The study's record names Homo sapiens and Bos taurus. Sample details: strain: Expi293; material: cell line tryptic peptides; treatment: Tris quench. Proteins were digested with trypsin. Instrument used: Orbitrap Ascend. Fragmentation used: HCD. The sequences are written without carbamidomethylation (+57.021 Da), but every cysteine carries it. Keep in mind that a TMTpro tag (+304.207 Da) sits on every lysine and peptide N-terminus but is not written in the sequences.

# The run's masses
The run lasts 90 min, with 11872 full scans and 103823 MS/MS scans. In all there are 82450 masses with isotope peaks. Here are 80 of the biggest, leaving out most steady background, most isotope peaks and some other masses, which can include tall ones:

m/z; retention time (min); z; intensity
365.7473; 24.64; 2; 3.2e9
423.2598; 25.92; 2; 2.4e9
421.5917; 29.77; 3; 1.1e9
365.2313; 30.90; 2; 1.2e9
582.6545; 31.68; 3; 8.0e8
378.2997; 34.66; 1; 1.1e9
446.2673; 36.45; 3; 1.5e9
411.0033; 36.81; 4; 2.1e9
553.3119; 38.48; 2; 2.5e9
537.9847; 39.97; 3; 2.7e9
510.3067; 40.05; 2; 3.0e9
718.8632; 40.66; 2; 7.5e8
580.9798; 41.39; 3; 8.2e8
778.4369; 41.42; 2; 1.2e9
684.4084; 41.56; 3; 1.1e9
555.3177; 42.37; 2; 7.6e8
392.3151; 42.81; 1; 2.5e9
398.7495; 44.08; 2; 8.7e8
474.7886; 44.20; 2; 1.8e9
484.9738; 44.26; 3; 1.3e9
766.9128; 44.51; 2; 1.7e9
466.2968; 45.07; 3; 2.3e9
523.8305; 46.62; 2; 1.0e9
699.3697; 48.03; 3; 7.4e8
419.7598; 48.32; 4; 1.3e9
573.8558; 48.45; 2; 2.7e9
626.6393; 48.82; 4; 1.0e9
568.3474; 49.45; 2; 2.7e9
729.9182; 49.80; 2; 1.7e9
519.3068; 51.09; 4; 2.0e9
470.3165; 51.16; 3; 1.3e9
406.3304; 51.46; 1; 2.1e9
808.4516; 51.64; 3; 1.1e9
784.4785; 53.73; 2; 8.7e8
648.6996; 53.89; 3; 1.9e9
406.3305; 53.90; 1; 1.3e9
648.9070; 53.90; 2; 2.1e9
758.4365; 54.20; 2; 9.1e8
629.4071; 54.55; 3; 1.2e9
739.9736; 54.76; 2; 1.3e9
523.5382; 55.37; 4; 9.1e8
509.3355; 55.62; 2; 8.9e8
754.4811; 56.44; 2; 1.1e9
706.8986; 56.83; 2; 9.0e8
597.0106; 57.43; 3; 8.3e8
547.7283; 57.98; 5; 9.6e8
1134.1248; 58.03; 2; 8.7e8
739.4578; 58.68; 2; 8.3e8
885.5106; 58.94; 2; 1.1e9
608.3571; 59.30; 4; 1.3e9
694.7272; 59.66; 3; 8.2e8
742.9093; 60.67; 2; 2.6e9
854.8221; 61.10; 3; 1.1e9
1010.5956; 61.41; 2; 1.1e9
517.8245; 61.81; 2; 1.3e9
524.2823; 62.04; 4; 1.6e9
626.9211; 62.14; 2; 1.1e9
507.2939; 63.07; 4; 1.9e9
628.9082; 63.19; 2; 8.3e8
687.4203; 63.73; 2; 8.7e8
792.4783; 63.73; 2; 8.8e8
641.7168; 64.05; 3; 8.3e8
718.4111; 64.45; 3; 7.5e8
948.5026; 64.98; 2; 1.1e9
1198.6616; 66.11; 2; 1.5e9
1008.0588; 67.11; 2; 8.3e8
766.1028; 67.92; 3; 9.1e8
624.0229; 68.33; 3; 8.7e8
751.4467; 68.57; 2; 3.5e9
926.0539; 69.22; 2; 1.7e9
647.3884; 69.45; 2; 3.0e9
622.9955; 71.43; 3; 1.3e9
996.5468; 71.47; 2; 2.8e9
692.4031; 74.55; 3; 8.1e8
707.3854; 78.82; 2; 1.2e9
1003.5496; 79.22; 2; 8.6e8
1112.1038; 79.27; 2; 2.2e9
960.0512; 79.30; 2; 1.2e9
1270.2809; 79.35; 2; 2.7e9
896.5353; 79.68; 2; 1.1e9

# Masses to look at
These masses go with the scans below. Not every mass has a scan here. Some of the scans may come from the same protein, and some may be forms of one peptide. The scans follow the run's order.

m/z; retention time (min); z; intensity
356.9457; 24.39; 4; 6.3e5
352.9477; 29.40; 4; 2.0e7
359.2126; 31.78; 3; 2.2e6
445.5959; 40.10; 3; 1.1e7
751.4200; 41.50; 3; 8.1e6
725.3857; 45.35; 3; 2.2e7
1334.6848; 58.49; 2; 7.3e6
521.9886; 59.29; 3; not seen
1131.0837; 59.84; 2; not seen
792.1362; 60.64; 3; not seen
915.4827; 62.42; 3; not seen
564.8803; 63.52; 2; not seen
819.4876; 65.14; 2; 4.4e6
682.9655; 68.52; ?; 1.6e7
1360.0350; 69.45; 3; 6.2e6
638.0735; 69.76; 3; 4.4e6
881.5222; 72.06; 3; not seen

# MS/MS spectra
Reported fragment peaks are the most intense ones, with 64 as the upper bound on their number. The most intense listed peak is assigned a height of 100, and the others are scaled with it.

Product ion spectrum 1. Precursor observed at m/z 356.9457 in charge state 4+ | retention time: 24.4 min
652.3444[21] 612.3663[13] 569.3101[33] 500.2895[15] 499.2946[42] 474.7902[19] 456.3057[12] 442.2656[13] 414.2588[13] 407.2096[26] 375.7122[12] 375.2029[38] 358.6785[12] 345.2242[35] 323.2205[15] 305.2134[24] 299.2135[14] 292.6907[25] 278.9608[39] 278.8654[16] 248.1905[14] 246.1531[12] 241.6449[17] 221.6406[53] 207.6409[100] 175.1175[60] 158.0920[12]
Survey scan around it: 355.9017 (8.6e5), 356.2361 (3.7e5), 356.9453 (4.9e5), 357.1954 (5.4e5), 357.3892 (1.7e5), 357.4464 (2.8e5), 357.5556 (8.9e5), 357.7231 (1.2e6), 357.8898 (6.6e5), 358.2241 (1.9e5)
Rank 1: HGIPM[+15.9949]SHVAR
Estimated confidence: very high, 99%
Could also be: none found
Fragment annotation: y1+ 175.1175, y2+ 246.1531, y3+ 345.2242, y4++ 241.6449, y5+ 569.3101, y6++ 358.6785, y7++ 407.2096, b1+ 442.2656, b1++ 221.6406, b2+ 499.2946, y1-NH3+ 158.0920, y7-CH4SO++ 375.2029, tag ion 305.2134

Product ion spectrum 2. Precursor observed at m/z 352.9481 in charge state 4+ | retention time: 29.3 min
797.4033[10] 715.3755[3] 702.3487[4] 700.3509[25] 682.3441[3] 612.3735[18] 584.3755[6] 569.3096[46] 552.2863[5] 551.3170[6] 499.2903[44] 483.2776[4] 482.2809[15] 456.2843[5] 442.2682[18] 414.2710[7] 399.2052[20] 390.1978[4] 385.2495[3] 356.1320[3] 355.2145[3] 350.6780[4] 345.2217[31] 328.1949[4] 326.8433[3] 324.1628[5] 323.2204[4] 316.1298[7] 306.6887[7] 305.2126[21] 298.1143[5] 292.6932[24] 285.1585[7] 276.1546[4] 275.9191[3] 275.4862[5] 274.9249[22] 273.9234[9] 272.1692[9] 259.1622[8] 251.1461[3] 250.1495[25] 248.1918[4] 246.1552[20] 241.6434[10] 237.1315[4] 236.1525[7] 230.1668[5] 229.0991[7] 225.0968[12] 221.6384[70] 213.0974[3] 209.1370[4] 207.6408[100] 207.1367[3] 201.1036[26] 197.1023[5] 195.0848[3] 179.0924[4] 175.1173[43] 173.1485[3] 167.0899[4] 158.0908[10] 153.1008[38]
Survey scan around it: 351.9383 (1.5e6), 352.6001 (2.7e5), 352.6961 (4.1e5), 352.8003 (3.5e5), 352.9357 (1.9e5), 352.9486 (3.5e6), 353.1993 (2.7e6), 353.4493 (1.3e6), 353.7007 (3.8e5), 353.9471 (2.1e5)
Against scan 1, the neutral mass is about 15.99 Da lighter. The peaks in common include that scan's b1+, b1++, b2+, y1+, y2+, y3+, y4++ and y5+. Shifted by that mass, divided by the ion's charge: that scan's y6++ to 350.6780, y7++ to 399.2052.
Rank 1: HGIPMSHVAR
Estimated confidence: very high, 99%
Could also be: none found
Fragment annotation: y1+ 175.1173, y2+ 246.1552, y3+ 345.2217, y4+ 482.2809, y4++ 241.6434, y5+ 569.3096, y5++ 285.1585, y6+ 700.3509, y6++ 350.6780, y7+ 797.4033, y7++ 399.2052, b1+ 442.2682, b1++ 221.6384, b2+ 499.2903, b2++ 250.1495, b3+ 612.3735, b3++ 306.6887, b4++ 355.2145, y1-NH3+ 158.0908, y3-NH3+ 328.1949, y5-NH3+ 552.2863, y5-H2O++ 276.1546, y6-H2O+ 682.3441, y7-H2O++ 390.1978, a1+ 414.2710, a3+ 584.3755, int. SH-CO 197.1023, int. PM-CO 201.1036, int. HV-CO 209.1370, int. SH 225.0968, int. PM 229.0991, int. HV 237.1315, int. PMS 316.1298, int. SHV 324.1628, tag ion 305.2126

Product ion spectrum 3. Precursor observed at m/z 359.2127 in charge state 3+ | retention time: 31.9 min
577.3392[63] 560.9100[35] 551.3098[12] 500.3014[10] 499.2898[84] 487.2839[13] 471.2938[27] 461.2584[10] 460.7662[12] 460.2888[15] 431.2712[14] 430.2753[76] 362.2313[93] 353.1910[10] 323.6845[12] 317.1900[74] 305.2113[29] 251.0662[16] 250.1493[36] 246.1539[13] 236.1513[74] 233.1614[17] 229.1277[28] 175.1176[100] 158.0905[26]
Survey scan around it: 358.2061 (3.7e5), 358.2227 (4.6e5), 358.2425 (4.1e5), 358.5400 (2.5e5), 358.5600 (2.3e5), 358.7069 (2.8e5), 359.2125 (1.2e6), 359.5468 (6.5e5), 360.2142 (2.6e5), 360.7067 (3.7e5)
Rank 1: GHFIAAR
Estimated confidence: very high, 99%
Could also be: none found
Fragment annotation: y1+ 175.1176, y2+ 246.1539, y3+ 317.1900, y4+ 430.2753, y5+ 577.3392, b1+ 362.2313, b2+ 499.2898, b2++ 250.1493, b3++ 323.6845, y1-NH3+ 158.0905, y2-NH3+ 229.1277, a2+ 471.2938, tag ion 305.2113

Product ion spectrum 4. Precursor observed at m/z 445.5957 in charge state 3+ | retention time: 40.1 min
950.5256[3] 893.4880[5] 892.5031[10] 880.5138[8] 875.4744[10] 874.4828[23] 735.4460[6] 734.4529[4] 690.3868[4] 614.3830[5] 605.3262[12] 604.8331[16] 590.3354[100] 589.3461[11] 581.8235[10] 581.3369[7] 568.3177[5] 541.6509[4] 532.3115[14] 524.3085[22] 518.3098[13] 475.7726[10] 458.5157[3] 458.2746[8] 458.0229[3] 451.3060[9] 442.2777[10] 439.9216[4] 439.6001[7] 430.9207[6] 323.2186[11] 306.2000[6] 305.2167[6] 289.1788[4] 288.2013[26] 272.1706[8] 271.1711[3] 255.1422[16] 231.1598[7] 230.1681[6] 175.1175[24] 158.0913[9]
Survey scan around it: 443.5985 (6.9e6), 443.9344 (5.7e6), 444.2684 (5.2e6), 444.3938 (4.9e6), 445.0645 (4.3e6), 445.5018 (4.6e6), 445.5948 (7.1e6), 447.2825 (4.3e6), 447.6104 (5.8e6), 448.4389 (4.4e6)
Rank 1: RPSTFGIPR
Estimated confidence: very high, 99%
Could also be: none found
Fragment annotation: y1+ 175.1175, y2+ 272.1706, y4+ 442.2777, y5+ 589.3461, y6+ 690.3868, y8+ 874.4828, b1++ 231.1598, b6+ 950.5256, b6++ 475.7726, b7++ 532.3115, y1-NH3+ 158.0913, y2-NH3+ 255.1422, b2-NH3++ 271.1711, p-H2O+++ 439.6001, p-NH3+++ 439.9216

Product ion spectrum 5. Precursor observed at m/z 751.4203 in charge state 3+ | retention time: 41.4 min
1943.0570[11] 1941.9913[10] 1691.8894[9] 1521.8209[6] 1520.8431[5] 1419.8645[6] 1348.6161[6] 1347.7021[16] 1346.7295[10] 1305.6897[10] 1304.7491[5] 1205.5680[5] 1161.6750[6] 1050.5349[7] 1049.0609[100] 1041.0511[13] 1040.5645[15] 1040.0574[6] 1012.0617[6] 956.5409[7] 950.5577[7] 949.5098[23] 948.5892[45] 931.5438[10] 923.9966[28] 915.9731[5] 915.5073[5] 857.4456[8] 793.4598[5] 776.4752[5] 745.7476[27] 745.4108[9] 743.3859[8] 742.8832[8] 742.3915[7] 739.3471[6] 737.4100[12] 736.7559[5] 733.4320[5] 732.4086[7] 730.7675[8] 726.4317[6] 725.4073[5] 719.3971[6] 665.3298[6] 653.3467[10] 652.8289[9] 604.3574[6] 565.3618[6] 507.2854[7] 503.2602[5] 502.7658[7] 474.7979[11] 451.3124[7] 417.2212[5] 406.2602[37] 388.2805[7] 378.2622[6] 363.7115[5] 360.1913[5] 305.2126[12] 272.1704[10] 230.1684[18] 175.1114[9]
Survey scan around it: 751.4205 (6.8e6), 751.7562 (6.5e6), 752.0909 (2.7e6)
Rank 1: TPTQTNGSNVPFKPR
Estimated confidence: high, 90%
Could also be: none found
Fragment annotation: y2+ 272.1704, y5+ 948.5892, y5++ 474.7979, y11+ 1520.8431, y14++ 923.9966, b1+ 406.2602, b3+ 604.3574, b4+ 732.4086, a1+ 378.2622, p-H2O+++ 745.4108, p-NH3+++ 745.7476, tag ion 305.2126

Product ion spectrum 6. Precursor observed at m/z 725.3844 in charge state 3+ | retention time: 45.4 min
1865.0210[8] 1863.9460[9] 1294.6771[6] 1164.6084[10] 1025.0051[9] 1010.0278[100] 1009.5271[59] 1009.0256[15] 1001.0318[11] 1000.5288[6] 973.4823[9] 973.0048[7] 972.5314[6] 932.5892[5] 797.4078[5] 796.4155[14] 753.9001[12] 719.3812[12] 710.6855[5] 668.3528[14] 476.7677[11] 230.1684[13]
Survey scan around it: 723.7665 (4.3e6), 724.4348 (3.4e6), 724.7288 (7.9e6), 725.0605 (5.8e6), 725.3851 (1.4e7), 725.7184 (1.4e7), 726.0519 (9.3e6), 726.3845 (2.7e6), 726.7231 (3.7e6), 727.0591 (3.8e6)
Rank 1: TFDQLTPDESKER
Estimated confidence: high, 90%
Could also be: none found
Fragment annotation: y5++ 476.7677, y7+ 1164.6084, y10++ 753.9001, b3+ 668.3528, b4+ 796.4155, b12++ 1000.5288, p-H2O+++ 719.3812, b12++ iso1 1001.0318

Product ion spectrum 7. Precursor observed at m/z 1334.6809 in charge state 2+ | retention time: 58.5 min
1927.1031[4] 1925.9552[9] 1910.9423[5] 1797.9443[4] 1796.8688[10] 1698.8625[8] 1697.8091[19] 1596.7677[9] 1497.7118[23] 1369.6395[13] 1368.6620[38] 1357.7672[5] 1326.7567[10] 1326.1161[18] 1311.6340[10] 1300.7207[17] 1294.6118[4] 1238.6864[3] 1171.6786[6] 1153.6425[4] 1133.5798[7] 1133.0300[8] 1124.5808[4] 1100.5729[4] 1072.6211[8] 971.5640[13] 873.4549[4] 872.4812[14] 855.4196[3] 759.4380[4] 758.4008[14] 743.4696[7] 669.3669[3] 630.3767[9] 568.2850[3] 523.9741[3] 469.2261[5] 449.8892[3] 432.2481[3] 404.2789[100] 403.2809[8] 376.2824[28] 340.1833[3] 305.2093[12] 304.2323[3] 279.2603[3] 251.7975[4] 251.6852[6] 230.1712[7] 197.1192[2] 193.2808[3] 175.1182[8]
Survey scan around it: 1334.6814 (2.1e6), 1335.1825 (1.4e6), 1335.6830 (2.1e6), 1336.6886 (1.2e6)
Rank 1: VPEIEVTVEGPNNNNPQTSAVR
Estimated confidence: very high, 99%
Could also be: none found
Fragment annotation: y1+ 175.1182, y4+ 432.2481, y7+ 758.4008, y12+ 1311.6340, y13+ 1368.6620, y14+ 1497.7118, y15+ 1596.7677, y16+ 1697.8091, y17+ 1796.8688, y18+ 1925.9552, b1+ 404.2789, b3+ 630.3767, b4+ 743.4696, b6+ 971.5640, b7+ 1072.6211, b8+ 1171.6786, b9+ 1300.7207, b10+ 1357.7672, b15+ 1910.9423, y8-NH3+ 855.4196, y12-NH3+ 1294.6118, a1+ 376.2824, int. PEI 340.1833, int. PEIE 469.2261

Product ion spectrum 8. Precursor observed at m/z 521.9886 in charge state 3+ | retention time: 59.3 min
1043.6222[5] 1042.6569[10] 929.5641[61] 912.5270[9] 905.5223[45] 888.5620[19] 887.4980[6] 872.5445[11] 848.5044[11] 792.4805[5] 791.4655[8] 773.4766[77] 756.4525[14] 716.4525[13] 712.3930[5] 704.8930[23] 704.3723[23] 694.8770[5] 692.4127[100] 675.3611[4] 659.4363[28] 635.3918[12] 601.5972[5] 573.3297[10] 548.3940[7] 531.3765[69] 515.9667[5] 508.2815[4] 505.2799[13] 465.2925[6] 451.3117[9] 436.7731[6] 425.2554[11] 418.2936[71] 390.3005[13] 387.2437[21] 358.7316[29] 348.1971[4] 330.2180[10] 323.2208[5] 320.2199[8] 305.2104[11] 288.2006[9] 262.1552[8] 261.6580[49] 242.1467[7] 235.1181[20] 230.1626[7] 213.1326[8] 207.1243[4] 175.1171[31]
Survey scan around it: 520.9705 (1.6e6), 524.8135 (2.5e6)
Rank 1: ILQGGVGIPHIR
Estimated confidence: very high, 99%
Could also be: none found
Fragment annotation: y1+ 175.1171, y2+ 288.2006, y3+ 425.2554, y3++ 213.1326, y4++ 261.6580, y5+ 635.3918, y6+ 692.4127, y8+ 848.5044, y9+ 905.5223, b1+ 418.2936, b2+ 531.3765, b3+ 659.4363, b4+ 716.4525, b5+ 773.4766, b6+ 872.5445, b7+ 929.5641, y4-NH3+ 505.2799, b5-NH3+ 756.4525, a1+ 390.3005, int. PH 235.1181, int. LQ 242.1467, int. IPH 348.1971, tag ion 305.2104

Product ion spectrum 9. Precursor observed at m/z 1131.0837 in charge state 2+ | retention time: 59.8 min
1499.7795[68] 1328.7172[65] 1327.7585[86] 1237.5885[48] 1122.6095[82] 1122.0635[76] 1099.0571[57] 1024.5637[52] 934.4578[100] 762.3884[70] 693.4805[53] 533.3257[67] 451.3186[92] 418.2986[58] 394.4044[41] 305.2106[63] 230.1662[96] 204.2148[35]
Rank 1: IDNDGDGFVTTEELK
Estimated confidence: high, 90%
Could also be: none found
Fragment annotation: y1+ 451.3186, y9+ 1327.7585, y11+ 1499.7795, b1+ 418.2986, b2+ 533.3257, b4+ 762.3884, b6+ 934.4578, b9+ 1237.5885

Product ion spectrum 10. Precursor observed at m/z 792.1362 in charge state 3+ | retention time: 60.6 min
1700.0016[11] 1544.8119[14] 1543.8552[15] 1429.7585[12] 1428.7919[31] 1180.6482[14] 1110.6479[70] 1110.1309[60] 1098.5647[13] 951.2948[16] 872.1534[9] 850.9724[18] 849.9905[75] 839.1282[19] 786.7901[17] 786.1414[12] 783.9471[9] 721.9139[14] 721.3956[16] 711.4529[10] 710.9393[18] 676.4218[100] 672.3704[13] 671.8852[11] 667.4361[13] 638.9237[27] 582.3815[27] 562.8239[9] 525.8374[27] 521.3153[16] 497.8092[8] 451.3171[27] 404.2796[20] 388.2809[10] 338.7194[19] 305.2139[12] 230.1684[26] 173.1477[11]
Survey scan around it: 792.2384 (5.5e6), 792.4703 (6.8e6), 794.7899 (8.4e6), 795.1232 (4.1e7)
Rank 1: AKIELLGSYDPQK
Estimated confidence: very high, 99%
Could also be: none found
Fragment annotation: y1+ 451.3171, y3+ 676.4218, y3++ 338.7194, y7+ 1098.5647, y11++ 783.9471, b4++ 525.8374, b5++ 582.3815, b6++ 638.9237, b7++ 667.4361, b8++ 710.9393, b10++ 849.9905, p-H2O+++ 786.1414, tag ion 305.2139

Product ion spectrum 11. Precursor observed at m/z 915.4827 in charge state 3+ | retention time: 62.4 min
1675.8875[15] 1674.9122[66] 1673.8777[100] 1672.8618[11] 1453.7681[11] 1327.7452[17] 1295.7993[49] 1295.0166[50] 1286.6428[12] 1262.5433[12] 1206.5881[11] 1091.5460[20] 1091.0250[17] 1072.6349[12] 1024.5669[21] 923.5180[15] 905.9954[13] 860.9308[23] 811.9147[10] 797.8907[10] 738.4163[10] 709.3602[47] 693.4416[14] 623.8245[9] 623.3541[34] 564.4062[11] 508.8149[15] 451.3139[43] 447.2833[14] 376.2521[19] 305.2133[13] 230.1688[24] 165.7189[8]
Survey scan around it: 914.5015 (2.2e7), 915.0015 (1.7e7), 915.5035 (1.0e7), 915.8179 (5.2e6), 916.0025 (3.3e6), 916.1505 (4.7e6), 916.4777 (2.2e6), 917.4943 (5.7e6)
Rank 1: IVDRIDNDGDGFVTTEELK
Estimated confidence: high, 90%
Could also be: none found
Fragment annotation: y1+ 451.3139, y2+ 564.4062, y3+ 693.4416, y5+ 923.5180, y6+ 1024.5669, y9+ 1327.7452, b6++ 508.8149, b10++ 709.3602, b13++ 860.9308, b17++ 1091.0250, tag ion 305.2133

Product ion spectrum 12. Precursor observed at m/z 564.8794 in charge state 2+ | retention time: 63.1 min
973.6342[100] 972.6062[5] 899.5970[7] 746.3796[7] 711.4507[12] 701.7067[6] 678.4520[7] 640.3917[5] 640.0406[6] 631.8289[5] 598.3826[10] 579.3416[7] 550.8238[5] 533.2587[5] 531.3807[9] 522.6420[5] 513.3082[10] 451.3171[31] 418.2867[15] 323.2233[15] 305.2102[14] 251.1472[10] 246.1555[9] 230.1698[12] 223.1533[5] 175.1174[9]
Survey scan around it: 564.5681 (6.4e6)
Rank 1: unassigned

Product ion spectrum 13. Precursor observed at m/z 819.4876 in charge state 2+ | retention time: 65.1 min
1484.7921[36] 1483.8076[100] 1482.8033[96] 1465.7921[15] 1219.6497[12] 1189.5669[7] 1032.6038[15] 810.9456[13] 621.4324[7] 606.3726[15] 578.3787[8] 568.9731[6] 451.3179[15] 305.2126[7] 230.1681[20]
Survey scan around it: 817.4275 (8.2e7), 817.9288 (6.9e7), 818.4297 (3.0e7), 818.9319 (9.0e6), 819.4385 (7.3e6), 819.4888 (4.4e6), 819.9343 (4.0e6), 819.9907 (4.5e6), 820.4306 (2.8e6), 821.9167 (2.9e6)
Rank 1: TSLPWQGLK
Estimated confidence: moderate, 65%
Could also be: anything else (very low, 35%)
Fragment annotation: y1+ 451.3179, y3+ 621.4324, y6+ 1032.6038, b3+ 606.3726, a3+ 578.3787, tag ion 305.2126

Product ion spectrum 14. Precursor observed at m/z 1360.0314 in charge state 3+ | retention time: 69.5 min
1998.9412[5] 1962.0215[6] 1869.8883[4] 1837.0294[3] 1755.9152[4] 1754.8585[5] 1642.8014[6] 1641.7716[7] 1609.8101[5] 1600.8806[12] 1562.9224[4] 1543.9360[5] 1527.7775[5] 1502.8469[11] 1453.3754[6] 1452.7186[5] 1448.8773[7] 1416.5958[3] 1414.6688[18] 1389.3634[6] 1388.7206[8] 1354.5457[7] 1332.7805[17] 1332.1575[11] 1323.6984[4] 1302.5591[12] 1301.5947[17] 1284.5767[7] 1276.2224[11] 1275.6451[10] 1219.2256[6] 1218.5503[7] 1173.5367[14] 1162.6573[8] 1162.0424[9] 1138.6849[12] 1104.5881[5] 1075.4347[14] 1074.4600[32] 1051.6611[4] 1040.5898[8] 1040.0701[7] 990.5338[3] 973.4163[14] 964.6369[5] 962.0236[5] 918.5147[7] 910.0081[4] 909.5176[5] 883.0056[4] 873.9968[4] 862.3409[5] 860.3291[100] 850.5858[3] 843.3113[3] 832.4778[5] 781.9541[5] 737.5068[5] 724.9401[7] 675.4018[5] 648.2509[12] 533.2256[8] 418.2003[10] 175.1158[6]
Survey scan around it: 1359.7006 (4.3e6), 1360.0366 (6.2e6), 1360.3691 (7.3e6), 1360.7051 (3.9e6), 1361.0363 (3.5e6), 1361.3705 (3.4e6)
Rank 1: KINSSPNVNTTASGVEDLNIIQVTIPDDDNER via the M+1 peak
Estimated confidence: very high, 99%
Could also be: none found
Fragment annotation: y1+ 175.1158, y3+ 418.2003, y4+ 533.2256, y5+ 648.2509, y7+ 860.3291, y8+ 973.4163, y9+ 1074.4600, y10+ 1173.5367, y11+ 1301.5947, y12+ 1414.6688, y13+ 1527.7775, y14+ 1641.7716, y15+ 1754.8585, y16+ 1869.8883, y17+ 1998.9412, b1+ 737.5068, b2+ 850.5858, b3+ 964.6369, b4+ 1051.6611, b5+ 1138.6849, b7++ 675.4018, b8+ 1448.8773, b8++ 724.9401, b9+ 1562.9224, b9++ 781.9541, b10++ 832.4778, b11++ 883.0056, b12++ 918.5147, b13++ 962.0236, b14++ 990.5338, b15++ 1040.0701, b16++ 1104.5881, y7-NH3+ 843.3113, y11-NH3+ 1284.5767, b7-NH3+ 1332.7805, b11-H2O++ 873.9968, b12-H2O++ 909.5176, b12-NH3++ 910.0081, b20-NH3++ 1323.6984, b25-NH3++ 1600.8806

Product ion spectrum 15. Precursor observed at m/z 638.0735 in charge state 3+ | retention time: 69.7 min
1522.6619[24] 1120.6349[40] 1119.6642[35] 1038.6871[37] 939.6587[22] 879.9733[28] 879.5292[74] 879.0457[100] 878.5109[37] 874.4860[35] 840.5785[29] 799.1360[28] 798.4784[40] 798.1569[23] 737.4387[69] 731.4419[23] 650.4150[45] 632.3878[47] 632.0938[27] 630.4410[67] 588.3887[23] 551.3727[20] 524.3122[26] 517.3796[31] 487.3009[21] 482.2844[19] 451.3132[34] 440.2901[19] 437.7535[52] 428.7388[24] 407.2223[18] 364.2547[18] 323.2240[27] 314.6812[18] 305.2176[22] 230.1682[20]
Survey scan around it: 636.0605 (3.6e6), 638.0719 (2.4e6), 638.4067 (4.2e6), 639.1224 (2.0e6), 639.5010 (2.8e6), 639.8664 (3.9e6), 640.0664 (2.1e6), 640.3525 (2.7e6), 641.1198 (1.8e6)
Rank 1: LVIPLVVHSAQK
Estimated confidence: very high, 99%
Could also be: none found
Fragment annotation: y1+ 451.3132, y3+ 650.4150, y4+ 737.4387, y5+ 874.4860, y5++ 437.7535, b3+ 630.4410, b5+ 840.5785, b6+ 939.6587, b8++ 588.3887, b11++ 731.4419, y5-H2O++ 428.7388, p-NH3+++ 632.3878

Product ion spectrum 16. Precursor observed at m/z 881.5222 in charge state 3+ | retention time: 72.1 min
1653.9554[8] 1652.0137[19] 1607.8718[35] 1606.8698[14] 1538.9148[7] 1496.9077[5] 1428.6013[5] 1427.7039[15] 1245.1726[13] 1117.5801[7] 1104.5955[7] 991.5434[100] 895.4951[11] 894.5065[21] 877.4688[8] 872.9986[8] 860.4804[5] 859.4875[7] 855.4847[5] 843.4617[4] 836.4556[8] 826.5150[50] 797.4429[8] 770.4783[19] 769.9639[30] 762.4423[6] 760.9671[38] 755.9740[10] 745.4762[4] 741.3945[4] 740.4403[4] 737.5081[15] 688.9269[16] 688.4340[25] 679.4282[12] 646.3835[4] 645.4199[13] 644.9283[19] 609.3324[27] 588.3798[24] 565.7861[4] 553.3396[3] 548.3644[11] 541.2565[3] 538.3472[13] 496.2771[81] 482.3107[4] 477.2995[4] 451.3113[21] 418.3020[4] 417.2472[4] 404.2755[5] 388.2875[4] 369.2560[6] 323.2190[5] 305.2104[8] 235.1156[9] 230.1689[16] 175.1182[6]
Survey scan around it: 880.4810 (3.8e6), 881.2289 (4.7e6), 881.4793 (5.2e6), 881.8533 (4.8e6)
Rank 1: KPELVISYLPPGMASK
Estimated confidence: very high, 99%
Could also be: none found
Fragment annotation: y1+ 451.3113, y2+ 538.3472, y4+ 740.4403, y5+ 797.4429, y6+ 894.5065, y7+ 991.5434, y7++ 496.2771, b1+ 737.5081, b1++ 369.2560, b3++ 482.3107, b5++ 588.3798, b6++ 644.9283, b7++ 688.4340, b8+ 1538.9148, b8++ 769.9639, b9+ 1652.0137, b9++ 826.5150, y6-NH3+ 877.4688, b7-H2O++ 679.4282, b8-H2O++ 760.9671, tag ion 305.2104

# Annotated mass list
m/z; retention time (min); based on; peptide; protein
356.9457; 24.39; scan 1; HGIPM[+15.9949]SHVAR; ACP1
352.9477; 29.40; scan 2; HGIPMSHVAR; ACP1
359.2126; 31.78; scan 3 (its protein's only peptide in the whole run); GHFIAAR; DPAGT1 (rests on one peptide)
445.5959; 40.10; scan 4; RPSTFGIPR; GTF2I
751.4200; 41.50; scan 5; TPTQTNGSNVPFKPR; GTF2I
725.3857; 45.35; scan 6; TFDQLTPDESKER; RCN1
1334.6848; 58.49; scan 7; VPEIEVTVEGPNNNNPQTSAVR; GTF2I
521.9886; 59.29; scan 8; ILQGGVGIPHIR; CSNK1A1
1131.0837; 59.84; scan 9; IDNDGDGFVTTEELK; RCN1
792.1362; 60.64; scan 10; AKIELLGSYDPQK; ACP1
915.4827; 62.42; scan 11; IVDRIDNDGDGFVTTEELK; RCN1
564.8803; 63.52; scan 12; no label; -
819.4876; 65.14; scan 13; TSLPWQGLK (uncertain); CSNK1A1, if the peptide is right
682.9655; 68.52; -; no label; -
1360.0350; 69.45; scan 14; KINSSPNVNTTASGVEDLNIIQVTIPDDDNER via the M+1 peak; GTF2I
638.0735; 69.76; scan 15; LVIPLVVHSAQK; RIF1
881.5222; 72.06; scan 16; KPELVISYLPPGMASK; GTF2I

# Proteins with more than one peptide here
- Scans 1, 2 and 10: 2 peptides of Low molecular weight phosphotyrosine protein phosphatase (ACP1, P24666). These scans cover residues 67-76 and 112-124 of its 158 residues.
- Scans 4, 5, 7, 14 and 16: 5 peptides of General transcription factor II-I (GTF2I, P78347). These scans cover residues 645-660, 681-717, 782-790 and 827-858 of its 998 residues.
- Scans 6, 9 and 11: 3 peptides of Reticulocalbin-1 (RCN1, Q15293). These scans cover residues 71-83 and 87-105 of its 331 residues.